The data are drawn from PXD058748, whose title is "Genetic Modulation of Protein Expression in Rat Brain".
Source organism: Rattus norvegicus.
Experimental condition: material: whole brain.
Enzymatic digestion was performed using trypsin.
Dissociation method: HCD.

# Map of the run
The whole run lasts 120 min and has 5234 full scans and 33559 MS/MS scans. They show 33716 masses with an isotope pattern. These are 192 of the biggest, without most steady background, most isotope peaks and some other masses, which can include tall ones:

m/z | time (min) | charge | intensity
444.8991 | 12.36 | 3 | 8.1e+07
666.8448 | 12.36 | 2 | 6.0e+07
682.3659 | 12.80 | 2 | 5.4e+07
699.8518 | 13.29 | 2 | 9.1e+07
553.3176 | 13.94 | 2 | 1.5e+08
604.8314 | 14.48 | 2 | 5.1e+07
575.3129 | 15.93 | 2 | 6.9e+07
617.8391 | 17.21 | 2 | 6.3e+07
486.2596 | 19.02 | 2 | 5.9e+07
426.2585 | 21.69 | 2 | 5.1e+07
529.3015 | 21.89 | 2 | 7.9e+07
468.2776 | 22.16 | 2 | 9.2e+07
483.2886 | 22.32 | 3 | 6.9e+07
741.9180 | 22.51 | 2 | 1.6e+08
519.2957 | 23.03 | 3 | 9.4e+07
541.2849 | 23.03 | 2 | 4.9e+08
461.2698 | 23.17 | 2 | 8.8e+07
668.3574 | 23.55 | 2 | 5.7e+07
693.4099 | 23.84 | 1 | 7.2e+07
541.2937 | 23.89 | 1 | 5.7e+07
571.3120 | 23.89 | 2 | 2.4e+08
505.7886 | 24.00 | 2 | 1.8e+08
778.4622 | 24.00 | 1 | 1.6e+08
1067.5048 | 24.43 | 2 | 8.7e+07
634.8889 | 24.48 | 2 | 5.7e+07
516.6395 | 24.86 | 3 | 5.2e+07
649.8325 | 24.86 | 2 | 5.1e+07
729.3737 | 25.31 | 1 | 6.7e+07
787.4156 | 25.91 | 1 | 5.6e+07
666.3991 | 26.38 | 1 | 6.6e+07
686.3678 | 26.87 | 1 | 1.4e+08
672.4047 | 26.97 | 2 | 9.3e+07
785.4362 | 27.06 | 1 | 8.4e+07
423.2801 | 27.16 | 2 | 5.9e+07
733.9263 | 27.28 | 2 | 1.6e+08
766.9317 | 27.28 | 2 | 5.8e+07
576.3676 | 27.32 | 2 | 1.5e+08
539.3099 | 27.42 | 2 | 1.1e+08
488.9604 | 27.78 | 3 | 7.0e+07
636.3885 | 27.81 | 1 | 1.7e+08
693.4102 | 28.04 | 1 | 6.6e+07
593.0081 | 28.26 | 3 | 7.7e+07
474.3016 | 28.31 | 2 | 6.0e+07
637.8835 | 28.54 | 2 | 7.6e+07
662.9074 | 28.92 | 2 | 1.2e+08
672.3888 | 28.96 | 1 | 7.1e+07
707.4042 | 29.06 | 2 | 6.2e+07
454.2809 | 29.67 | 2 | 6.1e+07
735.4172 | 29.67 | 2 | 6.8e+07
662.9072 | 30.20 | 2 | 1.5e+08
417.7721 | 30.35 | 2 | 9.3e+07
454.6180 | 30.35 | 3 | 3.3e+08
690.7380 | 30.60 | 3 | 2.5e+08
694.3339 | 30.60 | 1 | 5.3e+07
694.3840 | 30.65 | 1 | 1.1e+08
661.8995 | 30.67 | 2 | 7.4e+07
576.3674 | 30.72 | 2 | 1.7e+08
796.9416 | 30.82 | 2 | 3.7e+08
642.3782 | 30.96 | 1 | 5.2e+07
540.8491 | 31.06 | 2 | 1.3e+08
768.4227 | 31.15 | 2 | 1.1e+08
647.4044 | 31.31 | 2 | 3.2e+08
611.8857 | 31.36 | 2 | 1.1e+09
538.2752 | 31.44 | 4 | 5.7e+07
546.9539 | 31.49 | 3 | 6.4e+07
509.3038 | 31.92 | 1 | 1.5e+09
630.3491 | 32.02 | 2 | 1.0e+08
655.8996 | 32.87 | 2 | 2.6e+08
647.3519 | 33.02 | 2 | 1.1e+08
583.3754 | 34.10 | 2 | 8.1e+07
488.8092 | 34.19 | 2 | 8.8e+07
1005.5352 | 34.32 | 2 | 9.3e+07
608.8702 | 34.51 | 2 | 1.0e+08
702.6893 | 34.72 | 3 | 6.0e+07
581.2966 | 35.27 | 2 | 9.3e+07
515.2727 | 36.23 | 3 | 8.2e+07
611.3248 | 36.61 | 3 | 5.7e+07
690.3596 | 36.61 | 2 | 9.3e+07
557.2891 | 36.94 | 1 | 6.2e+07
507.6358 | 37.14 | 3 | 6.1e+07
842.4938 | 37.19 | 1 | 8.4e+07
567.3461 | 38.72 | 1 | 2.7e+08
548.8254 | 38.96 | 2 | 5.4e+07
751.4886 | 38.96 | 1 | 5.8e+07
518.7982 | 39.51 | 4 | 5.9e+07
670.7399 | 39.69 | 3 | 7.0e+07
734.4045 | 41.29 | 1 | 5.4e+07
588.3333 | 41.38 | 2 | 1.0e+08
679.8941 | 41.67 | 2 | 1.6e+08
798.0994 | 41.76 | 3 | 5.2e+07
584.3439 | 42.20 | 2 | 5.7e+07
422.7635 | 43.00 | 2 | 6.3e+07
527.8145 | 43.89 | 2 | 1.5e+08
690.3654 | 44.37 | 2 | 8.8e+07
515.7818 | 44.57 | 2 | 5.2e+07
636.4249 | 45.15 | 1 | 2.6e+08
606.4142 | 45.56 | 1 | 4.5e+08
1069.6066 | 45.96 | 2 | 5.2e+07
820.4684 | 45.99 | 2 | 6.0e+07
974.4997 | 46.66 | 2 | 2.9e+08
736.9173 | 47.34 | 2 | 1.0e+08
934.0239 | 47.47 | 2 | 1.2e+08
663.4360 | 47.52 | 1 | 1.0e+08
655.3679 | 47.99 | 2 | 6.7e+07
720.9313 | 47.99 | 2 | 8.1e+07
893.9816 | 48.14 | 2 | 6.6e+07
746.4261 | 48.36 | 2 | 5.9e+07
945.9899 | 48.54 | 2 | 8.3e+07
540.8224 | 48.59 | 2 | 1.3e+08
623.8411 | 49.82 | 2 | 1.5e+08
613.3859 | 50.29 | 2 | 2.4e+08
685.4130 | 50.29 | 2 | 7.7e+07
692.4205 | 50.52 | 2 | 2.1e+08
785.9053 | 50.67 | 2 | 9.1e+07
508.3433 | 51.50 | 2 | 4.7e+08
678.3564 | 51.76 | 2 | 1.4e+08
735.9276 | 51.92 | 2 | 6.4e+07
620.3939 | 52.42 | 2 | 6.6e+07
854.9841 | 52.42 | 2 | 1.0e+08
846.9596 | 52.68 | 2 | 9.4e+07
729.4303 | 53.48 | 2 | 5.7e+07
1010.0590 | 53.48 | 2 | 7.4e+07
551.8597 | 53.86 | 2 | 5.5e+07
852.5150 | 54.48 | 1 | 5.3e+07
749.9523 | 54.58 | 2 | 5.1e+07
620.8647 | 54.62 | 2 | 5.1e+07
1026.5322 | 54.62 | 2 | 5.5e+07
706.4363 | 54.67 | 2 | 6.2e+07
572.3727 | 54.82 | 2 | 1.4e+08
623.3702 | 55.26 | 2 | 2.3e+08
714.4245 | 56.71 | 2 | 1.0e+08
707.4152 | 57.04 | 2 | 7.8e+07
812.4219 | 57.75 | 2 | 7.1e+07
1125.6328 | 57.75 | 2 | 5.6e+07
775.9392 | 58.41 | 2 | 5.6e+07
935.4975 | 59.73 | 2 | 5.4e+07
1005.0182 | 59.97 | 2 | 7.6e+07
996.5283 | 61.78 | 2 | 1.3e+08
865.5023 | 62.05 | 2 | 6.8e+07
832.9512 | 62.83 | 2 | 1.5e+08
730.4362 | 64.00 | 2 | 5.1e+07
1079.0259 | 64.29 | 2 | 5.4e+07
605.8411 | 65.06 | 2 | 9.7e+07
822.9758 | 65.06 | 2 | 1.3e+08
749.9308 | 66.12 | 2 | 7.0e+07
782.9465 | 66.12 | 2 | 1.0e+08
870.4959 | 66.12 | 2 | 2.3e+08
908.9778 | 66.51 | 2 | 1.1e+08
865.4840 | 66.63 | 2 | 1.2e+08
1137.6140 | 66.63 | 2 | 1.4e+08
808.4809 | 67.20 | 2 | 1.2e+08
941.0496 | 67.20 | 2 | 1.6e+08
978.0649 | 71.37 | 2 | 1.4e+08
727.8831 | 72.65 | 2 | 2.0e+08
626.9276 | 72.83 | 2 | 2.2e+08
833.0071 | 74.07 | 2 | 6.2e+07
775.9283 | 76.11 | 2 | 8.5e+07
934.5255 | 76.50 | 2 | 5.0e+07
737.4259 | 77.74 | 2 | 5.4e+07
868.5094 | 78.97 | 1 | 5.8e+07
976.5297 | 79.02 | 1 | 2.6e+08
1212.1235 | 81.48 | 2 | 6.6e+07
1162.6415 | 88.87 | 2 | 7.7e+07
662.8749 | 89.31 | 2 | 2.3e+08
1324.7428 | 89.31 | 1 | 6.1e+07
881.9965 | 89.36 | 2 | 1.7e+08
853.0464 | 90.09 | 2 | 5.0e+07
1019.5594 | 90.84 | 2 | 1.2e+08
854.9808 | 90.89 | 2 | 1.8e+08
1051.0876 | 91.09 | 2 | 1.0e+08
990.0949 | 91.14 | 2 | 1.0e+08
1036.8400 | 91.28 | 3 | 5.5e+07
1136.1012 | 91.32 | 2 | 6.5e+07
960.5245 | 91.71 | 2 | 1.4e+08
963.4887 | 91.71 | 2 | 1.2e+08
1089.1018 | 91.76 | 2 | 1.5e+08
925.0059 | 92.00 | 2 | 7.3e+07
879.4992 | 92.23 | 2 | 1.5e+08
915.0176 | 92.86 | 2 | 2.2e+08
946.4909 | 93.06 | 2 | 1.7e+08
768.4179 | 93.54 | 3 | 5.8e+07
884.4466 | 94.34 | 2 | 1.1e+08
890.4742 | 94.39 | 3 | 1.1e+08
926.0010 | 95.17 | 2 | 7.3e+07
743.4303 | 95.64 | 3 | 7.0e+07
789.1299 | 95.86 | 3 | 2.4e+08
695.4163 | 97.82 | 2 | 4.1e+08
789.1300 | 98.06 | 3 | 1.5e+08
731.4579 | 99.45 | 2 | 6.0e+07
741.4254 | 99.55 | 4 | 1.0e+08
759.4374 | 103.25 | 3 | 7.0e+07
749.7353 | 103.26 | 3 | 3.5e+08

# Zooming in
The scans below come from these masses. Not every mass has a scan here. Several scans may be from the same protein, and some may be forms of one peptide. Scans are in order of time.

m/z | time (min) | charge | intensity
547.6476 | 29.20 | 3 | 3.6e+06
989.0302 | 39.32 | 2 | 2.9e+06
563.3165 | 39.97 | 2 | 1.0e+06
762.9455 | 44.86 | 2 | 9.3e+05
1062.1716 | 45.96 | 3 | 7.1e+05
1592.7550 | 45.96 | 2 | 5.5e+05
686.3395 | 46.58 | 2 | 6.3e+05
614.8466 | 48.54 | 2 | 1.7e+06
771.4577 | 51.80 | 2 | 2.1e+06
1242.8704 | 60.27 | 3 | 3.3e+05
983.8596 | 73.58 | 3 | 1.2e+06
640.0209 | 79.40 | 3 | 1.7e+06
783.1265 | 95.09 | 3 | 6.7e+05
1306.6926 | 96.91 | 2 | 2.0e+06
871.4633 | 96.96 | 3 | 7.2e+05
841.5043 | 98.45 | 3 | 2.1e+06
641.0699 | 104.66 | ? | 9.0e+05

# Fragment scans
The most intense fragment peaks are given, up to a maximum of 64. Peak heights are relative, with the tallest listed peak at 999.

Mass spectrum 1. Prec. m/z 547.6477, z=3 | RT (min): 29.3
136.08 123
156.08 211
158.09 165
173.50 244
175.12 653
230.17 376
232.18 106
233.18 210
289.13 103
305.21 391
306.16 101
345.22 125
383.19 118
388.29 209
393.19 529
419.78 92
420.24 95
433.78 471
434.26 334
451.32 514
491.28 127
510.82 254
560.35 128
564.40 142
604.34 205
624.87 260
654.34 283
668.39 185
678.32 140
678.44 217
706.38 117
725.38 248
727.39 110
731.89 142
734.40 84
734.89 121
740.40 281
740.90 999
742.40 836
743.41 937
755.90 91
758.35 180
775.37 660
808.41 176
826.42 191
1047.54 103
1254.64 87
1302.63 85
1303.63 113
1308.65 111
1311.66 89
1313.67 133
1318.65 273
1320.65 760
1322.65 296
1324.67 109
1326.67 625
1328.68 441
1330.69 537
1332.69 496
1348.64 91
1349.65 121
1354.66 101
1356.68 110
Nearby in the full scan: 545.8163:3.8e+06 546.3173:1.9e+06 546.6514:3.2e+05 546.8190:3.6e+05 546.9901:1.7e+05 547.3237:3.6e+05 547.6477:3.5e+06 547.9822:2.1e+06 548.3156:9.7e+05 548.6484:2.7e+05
Top hit: (tmtpro)-EK(tmtpro)PGVESMR
Posterior probability: 99%
Peak labels:
m/z 158.09: y1-NH3
m/z 175.12: y1
m/z 289.13: y2-NH3
m/z 305.21: whole tag
m/z 306.16: y2
m/z 383.19: int. PGVE
m/z 393.19: y3
m/z 433.78: b2(2+)
m/z 434.26: b1
m/z 510.82: b4(2+)
m/z 560.35: b5(2+)
m/z 604.34: y8(2+)
m/z 624.87: b6(2+)
m/z 668.39: b7(2+)
m/z 678.32: y6
m/z 758.35: y7-NH3
m/z 775.37: y7

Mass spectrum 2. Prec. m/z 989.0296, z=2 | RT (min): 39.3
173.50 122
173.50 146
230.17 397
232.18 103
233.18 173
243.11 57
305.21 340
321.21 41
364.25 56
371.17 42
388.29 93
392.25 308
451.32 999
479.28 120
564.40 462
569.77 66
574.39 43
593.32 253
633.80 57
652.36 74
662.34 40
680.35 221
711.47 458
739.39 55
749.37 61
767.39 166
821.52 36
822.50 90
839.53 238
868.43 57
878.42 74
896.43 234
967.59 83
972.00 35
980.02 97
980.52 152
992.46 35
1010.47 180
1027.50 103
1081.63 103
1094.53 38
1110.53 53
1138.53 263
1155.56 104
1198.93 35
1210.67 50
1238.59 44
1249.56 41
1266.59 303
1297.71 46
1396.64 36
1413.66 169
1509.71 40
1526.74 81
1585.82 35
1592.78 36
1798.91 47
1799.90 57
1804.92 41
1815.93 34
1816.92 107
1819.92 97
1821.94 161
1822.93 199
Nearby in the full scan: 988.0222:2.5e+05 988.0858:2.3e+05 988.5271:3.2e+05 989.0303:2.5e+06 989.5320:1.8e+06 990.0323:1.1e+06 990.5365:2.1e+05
Top hit: (tmtpro)-SSNSSENQQFLK(tmtpro)
Posterior probability: 99%
Peak labels:
m/z 243.11: int. NQ
m/z 305.21: whole tag
m/z 364.25: a1
m/z 371.17: int. NQQ
m/z 392.25: b1
m/z 451.32: y1
m/z 479.28: b2
m/z 564.40: y2
m/z 593.32: b3
m/z 652.36: a4
m/z 662.34: b4-H2O
m/z 680.35: b4
m/z 711.47: y3
m/z 739.39: a5
m/z 749.37: b5-H2O
m/z 767.39: b5
m/z 821.52: y4-H2O
m/z 822.50: y4-NH3
m/z 839.53: y4
m/z 868.43: a6
m/z 878.42: b6-H2O
m/z 896.43: b6
m/z 967.59: y5
m/z 980.02: precursor-H2O(2+)
m/z 980.52: precursor-NH3(2+)
m/z 992.46: b7-H2O
m/z 1010.47: b7
m/z 1081.63: y6
m/z 1110.53: a8
m/z 1138.53: b8
m/z 1210.67: y7
m/z 1238.59: a9
m/z 1249.56: b9-NH3
m/z 1266.59: b9
m/z 1297.71: y8
m/z 1396.64: b10-NH3
m/z 1413.66: b10
m/z 1509.71: b11-NH3
m/z 1526.74: b11
m/z 1585.82: y11

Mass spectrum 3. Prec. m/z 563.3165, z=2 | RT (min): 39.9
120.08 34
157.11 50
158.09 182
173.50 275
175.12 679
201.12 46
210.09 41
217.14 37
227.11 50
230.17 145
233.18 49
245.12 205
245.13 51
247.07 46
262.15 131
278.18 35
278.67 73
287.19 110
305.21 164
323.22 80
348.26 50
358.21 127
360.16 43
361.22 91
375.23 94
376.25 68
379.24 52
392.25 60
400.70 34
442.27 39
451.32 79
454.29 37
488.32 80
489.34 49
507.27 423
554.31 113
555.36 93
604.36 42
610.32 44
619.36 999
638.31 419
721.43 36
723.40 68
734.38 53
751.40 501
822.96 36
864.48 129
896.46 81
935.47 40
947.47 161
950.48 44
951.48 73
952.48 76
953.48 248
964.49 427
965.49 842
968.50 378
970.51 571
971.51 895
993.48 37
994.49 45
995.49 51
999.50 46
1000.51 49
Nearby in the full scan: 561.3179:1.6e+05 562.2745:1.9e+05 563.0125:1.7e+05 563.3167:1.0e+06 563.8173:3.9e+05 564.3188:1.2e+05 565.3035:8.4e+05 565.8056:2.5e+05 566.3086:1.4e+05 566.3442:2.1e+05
Top hit: (tmtpro)-SDMLLSR
Posterior probability: 99%
Peak labels:
m/z 157.11: y1-H2O
m/z 158.09: y1-NH3
m/z 175.12: y1
m/z 201.12: int. LS
m/z 217.14: int. ML-CO
m/z 245.12: y2-NH3
m/z 245.13: int. ML
m/z 247.07: int. DM
m/z 262.15: y2
m/z 305.21: whole tag
m/z 358.21: y3-NH3
m/z 360.16: int. DML
m/z 375.23: y3
m/z 392.25: b1
m/z 488.32: y4
m/z 507.27: b2
m/z 554.31: precursor-H2O(2+)
m/z 610.32: a3
m/z 619.36: y5
m/z 638.31: b3
m/z 723.40: a4
m/z 734.38: y6
m/z 751.40: b4
m/z 864.48: b5

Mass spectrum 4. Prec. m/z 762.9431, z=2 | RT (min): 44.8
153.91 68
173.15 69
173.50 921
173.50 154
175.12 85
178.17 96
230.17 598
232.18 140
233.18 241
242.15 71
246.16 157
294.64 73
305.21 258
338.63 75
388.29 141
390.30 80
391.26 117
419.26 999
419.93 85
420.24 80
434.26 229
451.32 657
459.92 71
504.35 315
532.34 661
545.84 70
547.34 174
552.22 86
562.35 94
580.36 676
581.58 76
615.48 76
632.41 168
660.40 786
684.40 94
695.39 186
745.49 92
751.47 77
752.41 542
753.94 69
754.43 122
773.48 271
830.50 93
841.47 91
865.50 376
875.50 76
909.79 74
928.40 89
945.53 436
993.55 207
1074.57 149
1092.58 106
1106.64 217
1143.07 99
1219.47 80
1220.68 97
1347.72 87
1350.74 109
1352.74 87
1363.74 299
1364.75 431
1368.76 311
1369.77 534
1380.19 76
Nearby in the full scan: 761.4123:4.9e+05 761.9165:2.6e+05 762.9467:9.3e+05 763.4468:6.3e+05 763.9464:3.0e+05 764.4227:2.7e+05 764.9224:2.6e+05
Top hit: (tmtpro)-NIQLGDEK(tmtpro)
Posterior probability: 90%
Peak labels:
m/z 242.15: int. IQ
m/z 305.21: whole tag
m/z 391.26: a1
m/z 419.26: b1
m/z 451.32: y1
m/z 504.35: a2
m/z 532.34: b2
m/z 562.35: y2-H2O
m/z 580.36: y2
m/z 632.41: a3
m/z 660.40: b3
m/z 695.39: y3
m/z 745.49: a4
m/z 752.41: y4
m/z 753.94: precursor-H2O(2+)
m/z 754.43: precursor-NH3(2+)
m/z 773.48: b4
m/z 830.50: b5
m/z 865.50: y5
m/z 945.53: b6
m/z 993.55: y6
m/z 1074.57: b7
m/z 1106.64: y7

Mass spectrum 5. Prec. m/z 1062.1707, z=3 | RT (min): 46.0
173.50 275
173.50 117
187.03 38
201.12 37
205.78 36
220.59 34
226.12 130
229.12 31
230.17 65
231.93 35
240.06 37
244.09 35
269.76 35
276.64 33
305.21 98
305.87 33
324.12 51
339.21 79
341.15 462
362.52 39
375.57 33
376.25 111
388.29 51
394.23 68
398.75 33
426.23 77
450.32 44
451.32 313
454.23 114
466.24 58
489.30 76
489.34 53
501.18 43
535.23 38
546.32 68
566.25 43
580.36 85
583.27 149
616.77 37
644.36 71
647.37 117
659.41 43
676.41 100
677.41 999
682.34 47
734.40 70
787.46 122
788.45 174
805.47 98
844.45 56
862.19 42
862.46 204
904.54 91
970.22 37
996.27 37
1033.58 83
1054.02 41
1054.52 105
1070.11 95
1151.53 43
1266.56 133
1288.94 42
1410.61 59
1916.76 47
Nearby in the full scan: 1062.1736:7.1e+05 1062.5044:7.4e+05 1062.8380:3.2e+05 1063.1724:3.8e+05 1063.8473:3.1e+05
Top hit: (tmtpro)-PSGTSQC(cam)EDGSAGC(cam)PQDLEVQPEK(tmtpro)
Posterior probability: 99%
Peak labels:
m/z 201.12: int. DL-CO
m/z 226.12: int. PQ
m/z 229.12: int. DL
m/z 244.09: int. QD
m/z 305.21: whole tag
m/z 339.21: y3(2+)
m/z 341.15: int. PQD
m/z 394.23: y4-H2O(2+)
m/z 451.32: y1
m/z 454.23: int. PQDL
m/z 489.30: b2
m/z 501.18: int. C(cam)PQD
m/z 546.32: b3
m/z 580.36: y2
m/z 583.27: int. PQDLE
m/z 647.37: b4
m/z 659.41: y3-H2O
m/z 677.41: y3
m/z 682.34: int. PQDLEV
m/z 734.40: b5
m/z 787.46: y4-H2O
m/z 788.45: y4-NH3
m/z 805.47: y4
m/z 844.45: b6-H2O
m/z 862.46: b6
m/z 904.54: y5
m/z 1033.58: y6
m/z 1151.53: b8
m/z 1266.56: b9
m/z 1410.61: b11

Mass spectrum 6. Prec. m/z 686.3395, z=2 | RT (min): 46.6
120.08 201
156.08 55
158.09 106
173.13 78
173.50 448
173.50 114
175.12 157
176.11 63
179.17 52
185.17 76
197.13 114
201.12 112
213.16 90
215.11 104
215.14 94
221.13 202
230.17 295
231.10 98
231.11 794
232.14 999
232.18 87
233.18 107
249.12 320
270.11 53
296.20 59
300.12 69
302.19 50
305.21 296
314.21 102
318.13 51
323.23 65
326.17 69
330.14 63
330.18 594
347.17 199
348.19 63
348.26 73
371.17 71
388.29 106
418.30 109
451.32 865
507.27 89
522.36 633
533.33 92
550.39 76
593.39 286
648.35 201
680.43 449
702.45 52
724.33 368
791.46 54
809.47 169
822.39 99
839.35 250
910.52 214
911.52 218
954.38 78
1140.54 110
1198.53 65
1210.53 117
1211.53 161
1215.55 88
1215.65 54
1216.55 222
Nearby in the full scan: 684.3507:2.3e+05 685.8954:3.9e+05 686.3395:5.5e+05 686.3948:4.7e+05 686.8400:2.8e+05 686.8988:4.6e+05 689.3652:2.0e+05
Top hit: (tmtpro)-LDDFTEDGR
Posterior probability: 99%
Peak labels:
m/z 120.08: immonium F
m/z 158.09: y1-NH3
m/z 175.12: y1
m/z 215.11: y2-NH3
m/z 232.14: y2
m/z 305.21: whole tag
m/z 330.14: y3-NH3
m/z 347.17: y3
m/z 418.30: b1
m/z 533.33: b2
m/z 648.35: b3
m/z 724.33: y6
m/z 839.35: y7
m/z 954.38: y8
m/z 1140.54: b7

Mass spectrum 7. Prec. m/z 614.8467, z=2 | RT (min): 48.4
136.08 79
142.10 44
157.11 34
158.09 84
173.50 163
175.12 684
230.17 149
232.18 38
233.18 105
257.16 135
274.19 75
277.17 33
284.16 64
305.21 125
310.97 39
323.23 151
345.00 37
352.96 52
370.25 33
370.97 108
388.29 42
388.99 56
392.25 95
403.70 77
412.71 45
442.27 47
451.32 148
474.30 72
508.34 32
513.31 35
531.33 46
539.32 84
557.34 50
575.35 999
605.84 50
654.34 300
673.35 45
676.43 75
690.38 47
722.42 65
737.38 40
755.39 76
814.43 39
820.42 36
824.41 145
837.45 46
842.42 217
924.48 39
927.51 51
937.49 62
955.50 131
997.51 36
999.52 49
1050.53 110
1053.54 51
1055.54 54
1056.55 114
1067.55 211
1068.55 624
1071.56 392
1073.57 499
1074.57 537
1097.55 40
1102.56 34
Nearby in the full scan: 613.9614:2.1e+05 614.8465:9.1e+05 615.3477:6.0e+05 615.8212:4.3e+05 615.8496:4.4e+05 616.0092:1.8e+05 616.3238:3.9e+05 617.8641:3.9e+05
Top hit: (tmtpro)-SFDTSLVR
Posterior probability: 99%
Peak labels:
m/z 157.11: y1-H2O
m/z 158.09: y1-NH3
m/z 175.12: y1
m/z 257.16: y2-NH3
m/z 274.19: y2
m/z 305.21: whole tag
m/z 370.25: y3-NH3
m/z 392.25: b1
m/z 474.30: y4
m/z 539.32: b2
m/z 557.34: y5-H2O
m/z 575.35: y5
m/z 605.84: precursor-H2O(2+)
m/z 654.34: b3
m/z 673.35: y6-NH3
m/z 690.38: y6
m/z 737.38: b4-H2O
m/z 755.39: b4
m/z 814.43: a5
m/z 820.42: y7-NH3
m/z 824.41: b5-H2O
m/z 837.45: y7
m/z 842.42: b5
m/z 927.51: a6
m/z 937.49: b6-H2O
m/z 955.50: b6

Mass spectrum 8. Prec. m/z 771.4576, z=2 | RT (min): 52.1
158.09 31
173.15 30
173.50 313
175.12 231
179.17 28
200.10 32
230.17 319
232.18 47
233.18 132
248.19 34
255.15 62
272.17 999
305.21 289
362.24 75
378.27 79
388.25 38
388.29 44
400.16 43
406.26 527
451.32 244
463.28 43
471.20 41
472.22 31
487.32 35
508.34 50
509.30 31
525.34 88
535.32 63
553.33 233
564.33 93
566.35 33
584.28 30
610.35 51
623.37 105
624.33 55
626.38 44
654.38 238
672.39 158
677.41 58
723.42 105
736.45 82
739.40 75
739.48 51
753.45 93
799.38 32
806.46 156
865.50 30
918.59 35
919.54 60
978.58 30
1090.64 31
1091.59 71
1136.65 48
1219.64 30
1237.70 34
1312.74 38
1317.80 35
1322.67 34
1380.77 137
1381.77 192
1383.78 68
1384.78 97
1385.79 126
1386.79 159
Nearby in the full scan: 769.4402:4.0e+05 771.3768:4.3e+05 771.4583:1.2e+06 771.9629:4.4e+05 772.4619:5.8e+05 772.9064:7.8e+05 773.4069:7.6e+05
Top hit: (tmtpro)-TGTLELGDK(tmtpro)
Posterior probability: 99%
Peak labels:
m/z 305.21: whole tag
m/z 378.27: a1
m/z 406.26: b1
m/z 451.32: y1
m/z 463.28: b2
m/z 564.33: b3
m/z 566.35: y2
m/z 623.37: y3
m/z 677.41: b4
m/z 736.45: y4
m/z 806.46: b5
m/z 865.50: y5
m/z 919.54: b6
m/z 978.58: y6
m/z 1091.59: b8
m/z 1136.65: y8

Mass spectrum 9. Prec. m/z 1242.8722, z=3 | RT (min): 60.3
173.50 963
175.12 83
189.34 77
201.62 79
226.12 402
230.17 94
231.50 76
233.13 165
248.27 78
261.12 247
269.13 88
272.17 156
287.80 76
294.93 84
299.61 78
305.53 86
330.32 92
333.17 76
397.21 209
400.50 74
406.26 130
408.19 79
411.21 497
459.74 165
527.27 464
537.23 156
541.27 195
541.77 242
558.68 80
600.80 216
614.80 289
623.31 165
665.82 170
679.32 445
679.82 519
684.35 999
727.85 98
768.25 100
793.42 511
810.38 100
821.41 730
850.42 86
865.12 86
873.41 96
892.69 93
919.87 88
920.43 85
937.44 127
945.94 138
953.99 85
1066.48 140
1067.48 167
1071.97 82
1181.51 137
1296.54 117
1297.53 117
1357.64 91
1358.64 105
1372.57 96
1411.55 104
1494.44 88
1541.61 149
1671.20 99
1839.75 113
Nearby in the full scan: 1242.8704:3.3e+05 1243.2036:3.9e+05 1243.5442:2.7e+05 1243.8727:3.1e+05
Top hit: (tmtpro)-TYDHPYFEPQYGSPAEEDDDEQGESYTPR
Posterior probability: 99%
Peak labels:
m/z 175.12: y1
m/z 226.12: int. PQ
m/z 233.13: int. PY-CO
m/z 261.12: int. PY
m/z 272.17: y2
m/z 406.26: b1
m/z 408.19: int. PYF
m/z 411.21: b4(2+)
m/z 459.74: b5(2+)
m/z 537.23: int. PYFE
m/z 541.27: b6(2+)
m/z 541.77: b6(2+) 13C
m/z 614.80: b7(2+)
m/z 623.31: y5
m/z 679.32: b8(2+)
m/z 679.82: b8(2+) 13C
m/z 684.35: b3
m/z 727.85: b9(2+)
m/z 793.42: a4
m/z 821.41: b4
m/z 873.41: b11(2+)
m/z 937.44: y8
m/z 1066.48: y9
m/z 1067.48: y9 13C
m/z 1181.51: y10
m/z 1296.54: y11
m/z 1297.53: y11 13C
m/z 1357.64: b8
m/z 1358.64: b8 13C
m/z 1411.55: y12

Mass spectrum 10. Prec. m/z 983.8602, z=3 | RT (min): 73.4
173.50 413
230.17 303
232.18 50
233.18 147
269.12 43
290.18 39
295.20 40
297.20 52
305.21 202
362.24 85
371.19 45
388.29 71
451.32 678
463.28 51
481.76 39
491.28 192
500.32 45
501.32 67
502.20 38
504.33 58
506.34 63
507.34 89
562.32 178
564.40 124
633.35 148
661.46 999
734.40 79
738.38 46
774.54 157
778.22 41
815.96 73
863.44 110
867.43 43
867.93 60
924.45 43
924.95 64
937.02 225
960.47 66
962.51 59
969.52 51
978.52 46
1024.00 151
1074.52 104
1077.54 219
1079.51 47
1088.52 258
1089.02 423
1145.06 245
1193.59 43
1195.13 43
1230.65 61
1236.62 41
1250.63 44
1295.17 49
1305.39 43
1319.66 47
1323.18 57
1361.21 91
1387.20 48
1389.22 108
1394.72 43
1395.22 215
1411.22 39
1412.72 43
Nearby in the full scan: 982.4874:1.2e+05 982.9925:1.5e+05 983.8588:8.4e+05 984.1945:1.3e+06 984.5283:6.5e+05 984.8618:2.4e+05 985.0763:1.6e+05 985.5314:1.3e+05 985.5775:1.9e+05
Top hit: (tmtpro)-GEAATEVDLEREENAQELPIK(tmtpro)
Posterior probability: 99%
Peak labels:
m/z 305.21: whole tag
m/z 362.24: b1
m/z 371.19: int. QEL
m/z 451.32: y1
m/z 463.28: a2
m/z 491.28: b2
m/z 562.32: b3
m/z 564.40: y2
m/z 633.35: b4
m/z 661.46: y3
m/z 734.40: b5
m/z 738.38: b11(2+)
m/z 774.54: y4
m/z 815.96: y11(2+)
m/z 863.44: b6
m/z 867.43: b13(2+)
m/z 867.93: b13(2+) 13C
m/z 924.45: b14(2+)
m/z 924.95: b14(2+) 13C
m/z 937.02: y13(2+)
m/z 962.51: b7
m/z 1024.00: b16(2+)
m/z 1077.54: b8
m/z 1079.51: b17-H2O(2+)
m/z 1088.52: b17(2+)
m/z 1089.02: b17(2+) 13C
m/z 1145.06: b18(2+)
m/z 1193.59: b19(2+)
m/z 1319.66: b10

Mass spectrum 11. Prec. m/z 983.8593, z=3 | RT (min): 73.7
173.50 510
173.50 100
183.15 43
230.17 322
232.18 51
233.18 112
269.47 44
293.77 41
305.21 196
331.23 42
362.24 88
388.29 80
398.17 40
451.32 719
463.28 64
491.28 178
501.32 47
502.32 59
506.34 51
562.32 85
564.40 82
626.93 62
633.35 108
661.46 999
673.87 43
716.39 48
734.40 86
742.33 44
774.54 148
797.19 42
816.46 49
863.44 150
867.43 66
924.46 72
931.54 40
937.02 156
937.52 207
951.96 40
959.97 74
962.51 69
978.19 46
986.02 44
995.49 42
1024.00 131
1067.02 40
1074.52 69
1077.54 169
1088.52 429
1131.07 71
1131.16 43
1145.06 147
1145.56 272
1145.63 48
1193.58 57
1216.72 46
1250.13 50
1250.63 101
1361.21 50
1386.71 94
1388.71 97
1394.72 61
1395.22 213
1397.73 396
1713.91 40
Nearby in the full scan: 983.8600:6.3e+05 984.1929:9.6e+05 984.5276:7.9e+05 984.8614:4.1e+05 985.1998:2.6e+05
Same precursor as scan 10 and at about the same time. Shared peaks include that scan's b17(2+), b18(2+), b19(2+), y1, y2, y3, y4 and y13(2+).
Top hit: (tmtpro)-GEAATEVDLEREENAQELPIK(tmtpro)
Posterior probability: 99%
Peak labels:
m/z 305.21: whole tag
m/z 331.23: y3(2+)
m/z 362.24: b1
m/z 451.32: y1
m/z 463.28: a2
m/z 491.28: b2
m/z 562.32: b3
m/z 564.40: y2
m/z 633.35: b4
m/z 661.46: y3
m/z 716.39: b5-H2O
m/z 734.40: b5
m/z 774.54: y4
m/z 863.44: b6
m/z 867.43: b13(2+)
m/z 924.46: b14(2+)
m/z 937.02: y13(2+)
m/z 937.52: y13(2+) 13C
m/z 959.97: b15(2+)
m/z 962.51: b7
m/z 978.19: precursor-NH3(3+)
m/z 986.02: y14-NH3(2+)
m/z 1024.00: b16(2+)
m/z 1077.54: b8
m/z 1088.52: b17(2+)
m/z 1145.06: b18(2+)
m/z 1145.56: b18(2+) 13C
m/z 1193.58: b19(2+)
m/z 1216.72: y8
m/z 1250.13: b20(2+)
m/z 1250.63: b20(2+) 13C

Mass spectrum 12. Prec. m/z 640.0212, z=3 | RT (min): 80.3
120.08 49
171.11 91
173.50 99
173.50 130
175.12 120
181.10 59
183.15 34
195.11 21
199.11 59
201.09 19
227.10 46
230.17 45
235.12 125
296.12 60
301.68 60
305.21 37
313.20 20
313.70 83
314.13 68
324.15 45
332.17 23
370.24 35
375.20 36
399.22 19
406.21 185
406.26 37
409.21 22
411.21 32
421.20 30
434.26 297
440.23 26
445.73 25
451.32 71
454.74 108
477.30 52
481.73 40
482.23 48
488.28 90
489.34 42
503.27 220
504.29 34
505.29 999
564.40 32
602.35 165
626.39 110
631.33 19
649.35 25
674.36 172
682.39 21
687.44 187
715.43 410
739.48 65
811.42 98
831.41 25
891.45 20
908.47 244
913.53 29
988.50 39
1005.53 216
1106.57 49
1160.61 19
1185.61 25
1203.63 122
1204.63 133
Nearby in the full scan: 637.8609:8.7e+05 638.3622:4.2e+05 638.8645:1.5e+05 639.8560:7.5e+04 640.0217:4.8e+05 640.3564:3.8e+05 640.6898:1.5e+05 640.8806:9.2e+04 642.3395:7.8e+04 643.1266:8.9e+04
Top hit: (tmtpro)-EAPIPTPPHWLAER
Posterior probability: 99%
Peak labels:
m/z 171.11: int. PT-CO
m/z 175.12: y1
m/z 181.10: int. PT-H2O
m/z 195.11: int. PP
m/z 199.11: int. PT
m/z 201.09: int. AE
m/z 235.12: int. PH
m/z 305.21: whole tag
m/z 324.15: int. HW
m/z 332.17: int. PPH
m/z 375.20: y3
m/z 406.21: y6(2+)
m/z 406.26: a1
m/z 421.20: int. PHW
m/z 434.26: b1
m/z 445.73: y7-H2O(2+)
m/z 454.74: y7(2+)
m/z 477.30: a2
m/z 488.28: y4
m/z 503.27: y8(2+)
m/z 505.29: b2
m/z 602.35: b3
m/z 631.33: int. PPHWL
m/z 674.36: y5
m/z 687.44: a4
m/z 715.43: b4
m/z 811.42: y6
m/z 891.45: y7-NH3
m/z 908.47: y7
m/z 913.53: b6
m/z 988.50: y8-NH3
m/z 1005.53: y8
m/z 1106.57: y9
m/z 1185.61: y10-H2O
m/z 1203.63: y10
m/z 1204.63: y10 13C

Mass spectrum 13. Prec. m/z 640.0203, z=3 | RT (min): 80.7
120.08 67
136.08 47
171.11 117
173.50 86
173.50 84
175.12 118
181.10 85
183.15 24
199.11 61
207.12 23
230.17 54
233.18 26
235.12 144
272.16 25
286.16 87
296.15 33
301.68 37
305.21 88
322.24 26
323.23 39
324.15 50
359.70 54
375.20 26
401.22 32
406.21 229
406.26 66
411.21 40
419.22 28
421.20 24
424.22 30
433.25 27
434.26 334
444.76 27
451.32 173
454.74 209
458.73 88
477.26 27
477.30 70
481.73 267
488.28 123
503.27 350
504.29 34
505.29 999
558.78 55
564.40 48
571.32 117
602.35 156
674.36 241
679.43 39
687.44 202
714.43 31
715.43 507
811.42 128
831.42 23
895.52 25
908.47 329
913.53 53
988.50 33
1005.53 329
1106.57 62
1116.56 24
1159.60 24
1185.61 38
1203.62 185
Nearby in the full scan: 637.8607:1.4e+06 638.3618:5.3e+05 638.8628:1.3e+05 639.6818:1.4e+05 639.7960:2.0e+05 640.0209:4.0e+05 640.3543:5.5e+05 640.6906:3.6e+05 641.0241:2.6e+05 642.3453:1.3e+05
Same precursor as scan 12 and at about the same time. Shared peaks include scan 12's y6, y6(2+), y7, y7(2+), y8, y8(2+), y9 and y10.
Top hit: (tmtpro)-EAPIPTPPHWLAER
Posterior probability: 99%
Peak labels:
m/z 171.11: int. PT-CO
m/z 175.12: y1
m/z 181.10: int. PT-H2O
m/z 199.11: int. PT
m/z 207.12: int. PH-CO
m/z 235.12: int. PH
m/z 296.15: int. HW-CO
m/z 305.21: whole tag
m/z 324.15: int. HW
m/z 375.20: y3
m/z 406.21: y6(2+)
m/z 406.26: a1
m/z 421.20: int. PHW
m/z 434.26: b1
m/z 454.74: y7(2+)
m/z 477.30: a2
m/z 488.28: y4
m/z 503.27: y8(2+)
m/z 505.29: b2
m/z 602.35: b3
m/z 674.36: y5
m/z 687.44: a4
m/z 715.43: b4
m/z 811.42: y6
m/z 895.52: b6-H2O
m/z 908.47: y7
m/z 913.53: b6
m/z 988.50: y8-NH3
m/z 1005.53: y8
m/z 1106.57: y9
m/z 1185.61: y10-H2O
m/z 1203.62: y10

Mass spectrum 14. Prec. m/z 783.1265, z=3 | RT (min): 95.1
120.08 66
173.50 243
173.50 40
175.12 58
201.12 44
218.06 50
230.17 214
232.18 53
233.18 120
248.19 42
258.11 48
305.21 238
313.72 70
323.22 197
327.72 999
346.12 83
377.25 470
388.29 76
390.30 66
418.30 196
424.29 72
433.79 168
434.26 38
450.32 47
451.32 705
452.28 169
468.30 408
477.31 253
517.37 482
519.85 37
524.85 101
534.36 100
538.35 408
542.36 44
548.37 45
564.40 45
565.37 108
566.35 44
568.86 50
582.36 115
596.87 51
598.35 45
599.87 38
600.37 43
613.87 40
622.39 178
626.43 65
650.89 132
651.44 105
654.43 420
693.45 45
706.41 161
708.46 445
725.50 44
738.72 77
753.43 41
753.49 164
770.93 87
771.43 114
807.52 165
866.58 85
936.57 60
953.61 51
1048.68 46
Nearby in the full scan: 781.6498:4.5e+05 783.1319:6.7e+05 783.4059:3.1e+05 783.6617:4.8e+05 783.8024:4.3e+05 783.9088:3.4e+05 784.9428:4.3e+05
Top hit: (tmtpro)-LVHVLSLC(cam)GQEVGLSK(tmtpro)
Posterior probability: 99%
Peak labels:
m/z 201.12: int. LS
m/z 218.06: int. C(cam)G
m/z 258.11: int. QE
m/z 305.21: whole tag
m/z 327.72: b3(2+)
m/z 346.12: int. C(cam)GQ
m/z 377.25: b4(2+)
m/z 390.30: a1
m/z 418.30: b1
m/z 433.79: b5(2+)
m/z 451.32: y1
m/z 468.30: b6-H2O(2+)
m/z 477.31: b6(2+)
m/z 517.37: b2
m/z 524.85: b7-H2O(2+)
m/z 538.35: y2
m/z 613.87: b8(2+)
m/z 626.43: a3
m/z 651.44: y3
m/z 654.43: b3
m/z 706.41: b10(2+)
m/z 708.46: y4
m/z 725.50: a4
m/z 753.49: b4
m/z 770.93: b11(2+)
m/z 771.43: b11(2+) 13C
m/z 807.52: y5
m/z 866.58: b5
m/z 936.57: y6
m/z 953.61: b6
m/z 1048.68: b7-H2O

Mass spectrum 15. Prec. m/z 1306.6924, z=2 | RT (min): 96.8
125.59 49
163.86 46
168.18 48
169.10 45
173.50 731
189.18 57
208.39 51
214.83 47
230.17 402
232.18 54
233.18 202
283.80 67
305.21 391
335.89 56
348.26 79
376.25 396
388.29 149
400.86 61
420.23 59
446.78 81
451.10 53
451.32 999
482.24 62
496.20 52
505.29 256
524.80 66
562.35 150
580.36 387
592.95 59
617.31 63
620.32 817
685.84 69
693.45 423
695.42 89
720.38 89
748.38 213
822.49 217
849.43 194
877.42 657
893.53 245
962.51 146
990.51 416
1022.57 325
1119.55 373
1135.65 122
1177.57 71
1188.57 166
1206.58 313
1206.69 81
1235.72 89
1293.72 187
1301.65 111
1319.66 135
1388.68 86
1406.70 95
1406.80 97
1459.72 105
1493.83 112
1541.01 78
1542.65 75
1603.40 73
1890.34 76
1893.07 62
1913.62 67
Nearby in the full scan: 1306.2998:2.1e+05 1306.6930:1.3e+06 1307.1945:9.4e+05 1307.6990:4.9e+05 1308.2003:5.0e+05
Top hit: (tmtpro)-AEDQELESLSAIEAELEK(tmtpro)
Posterior probability: 99%
Peak labels:
m/z 305.21: whole tag
m/z 348.26: a1
m/z 376.25: b1
m/z 451.32: y1
m/z 505.29: b2
m/z 562.35: y2-H2O
m/z 580.36: y2
m/z 620.32: b3
m/z 693.45: y3
m/z 720.38: a4
m/z 748.38: b4
m/z 822.49: y4
m/z 849.43: a5
m/z 877.42: b5
m/z 893.53: y5
m/z 962.51: a6
m/z 990.51: b6
m/z 1022.57: y6
m/z 1119.55: b7
m/z 1135.65: y7
m/z 1188.57: b8-H2O
m/z 1206.58: b8
m/z 1206.69: y8
m/z 1293.72: y9
m/z 1301.65: b9-H2O
m/z 1319.66: b9
m/z 1388.68: b10-H2O
m/z 1406.70: b10
m/z 1406.80: y10
m/z 1459.72: b11-H2O
m/z 1493.83: y11

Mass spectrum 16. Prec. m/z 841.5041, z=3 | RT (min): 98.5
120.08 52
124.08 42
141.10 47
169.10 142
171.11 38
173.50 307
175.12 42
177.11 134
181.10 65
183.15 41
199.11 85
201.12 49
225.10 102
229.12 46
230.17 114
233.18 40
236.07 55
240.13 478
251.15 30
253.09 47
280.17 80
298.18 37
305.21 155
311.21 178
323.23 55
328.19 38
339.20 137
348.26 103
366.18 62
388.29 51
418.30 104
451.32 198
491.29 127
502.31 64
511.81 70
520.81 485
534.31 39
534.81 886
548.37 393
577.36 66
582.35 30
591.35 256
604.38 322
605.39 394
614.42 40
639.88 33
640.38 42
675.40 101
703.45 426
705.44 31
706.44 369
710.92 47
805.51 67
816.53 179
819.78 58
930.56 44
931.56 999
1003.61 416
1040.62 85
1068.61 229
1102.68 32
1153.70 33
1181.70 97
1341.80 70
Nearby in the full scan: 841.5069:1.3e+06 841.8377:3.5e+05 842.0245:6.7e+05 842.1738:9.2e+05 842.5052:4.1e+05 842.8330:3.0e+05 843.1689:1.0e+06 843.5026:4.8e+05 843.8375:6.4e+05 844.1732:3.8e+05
Top hit: (tmtpro)-WLVIDHIPAAVPTVTGPK(tmtpro)
Posterior probability: 99%
Peak labels:
m/z 141.10: int. PA-CO
m/z 169.10: int. PA
m/z 171.11: int. AV
m/z 181.10: int. PT-H2O
m/z 199.11: int. PT
m/z 201.12: int. TV
m/z 225.10: int. DH-CO
m/z 229.12: int. ID
m/z 240.13: int. PAA
m/z 251.15: int. HI
m/z 253.09: int. DH
m/z 280.17: int. VPT-H2O
m/z 298.18: int. VPT
m/z 305.21: whole tag
m/z 328.19: int. VID
m/z 339.20: int. PAAV
m/z 366.18: int. IDH
m/z 451.32: y1
m/z 491.29: b1
m/z 502.31: y7(2+)
m/z 534.81: b6(2+)
m/z 548.37: y2
m/z 582.35: b7-H2O(2+)
m/z 591.35: b7(2+)
m/z 604.38: b2
m/z 605.39: y3
m/z 639.88: b8(2+)
m/z 640.38: y16(3+)
m/z 675.40: b9(2+)
m/z 703.45: b3
m/z 706.44: y4
m/z 710.92: b10(2+)
m/z 805.51: y5
m/z 816.53: b4
m/z 931.56: b5
m/z 1003.61: y7
m/z 1040.62: a6
m/z 1068.61: b6
m/z 1102.68: y8
m/z 1153.70: a7
m/z 1181.70: b7
m/z 1341.80: y11

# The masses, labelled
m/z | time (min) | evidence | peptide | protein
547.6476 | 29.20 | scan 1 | (tmtpro)-EK(tmtpro)PGVESMR | Nckap1
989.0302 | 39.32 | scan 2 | (tmtpro)-SSNSSENQQFLK(tmtpro) | Madd
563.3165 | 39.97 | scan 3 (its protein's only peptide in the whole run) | (tmtpro)-SDMLLSR | Nipsnap2 (rests on one peptide)
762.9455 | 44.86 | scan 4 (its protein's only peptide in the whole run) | (tmtpro)-NIQLGDEK(tmtpro) | Mtmr10 (rests on one peptide)
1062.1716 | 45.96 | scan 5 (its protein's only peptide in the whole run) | (tmtpro)-PSGTSQC(cam)EDGSAGC(cam)PQDLEVQPEK(tmtpro) | Cbs (rests on one peptide)
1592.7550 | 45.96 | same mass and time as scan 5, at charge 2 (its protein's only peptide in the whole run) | (tmtpro)-PSGTSQC(cam)EDGSAGC(cam)PQDLEVQPEK(tmtpro) | Cbs (rests on one peptide)
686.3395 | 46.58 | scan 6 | (tmtpro)-LDDFTEDGR | Tacc1
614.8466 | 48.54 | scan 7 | (tmtpro)-SFDTSLVR | Atp6ap2
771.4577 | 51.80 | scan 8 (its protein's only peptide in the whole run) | (tmtpro)-TGTLELGDK(tmtpro) | Grip1 (rests on one peptide)
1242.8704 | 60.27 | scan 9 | (tmtpro)-TYDHPYFEPQYGSPAEEDDDEQGESYTPR | Madd
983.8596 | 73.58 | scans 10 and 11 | (tmtpro)-GEAATEVDLEREENAQELPIK(tmtpro) | a variant or close relative of Slk
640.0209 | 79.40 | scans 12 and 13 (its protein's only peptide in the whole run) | (tmtpro)-EAPIPTPPHWLAER | Tars2 (rests on one peptide)
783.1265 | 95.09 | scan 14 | (tmtpro)-LVHVLSLC(cam)GQEVGLSK(tmtpro) | Fry
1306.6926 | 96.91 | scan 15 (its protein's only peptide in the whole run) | (tmtpro)-AEDQELESLSAIEAELEK(tmtpro) | Chga (rests on one peptide)
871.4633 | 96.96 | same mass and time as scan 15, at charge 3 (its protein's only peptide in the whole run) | (tmtpro)-AEDQELESLSAIEAELEK(tmtpro) | Chga (rests on one peptide)
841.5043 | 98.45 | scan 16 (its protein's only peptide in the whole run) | (tmtpro)-WLVIDHIPAAVPTVTGPK(tmtpro) | Cc2d1a (rests on one peptide)
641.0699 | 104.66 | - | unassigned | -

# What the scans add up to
- Scans 2 and 9: 2 peptides of MAP kinase-activating death domain protein (Madd, O08873). These scans cover residues 766-794 and 914-925 of its 1602 residues.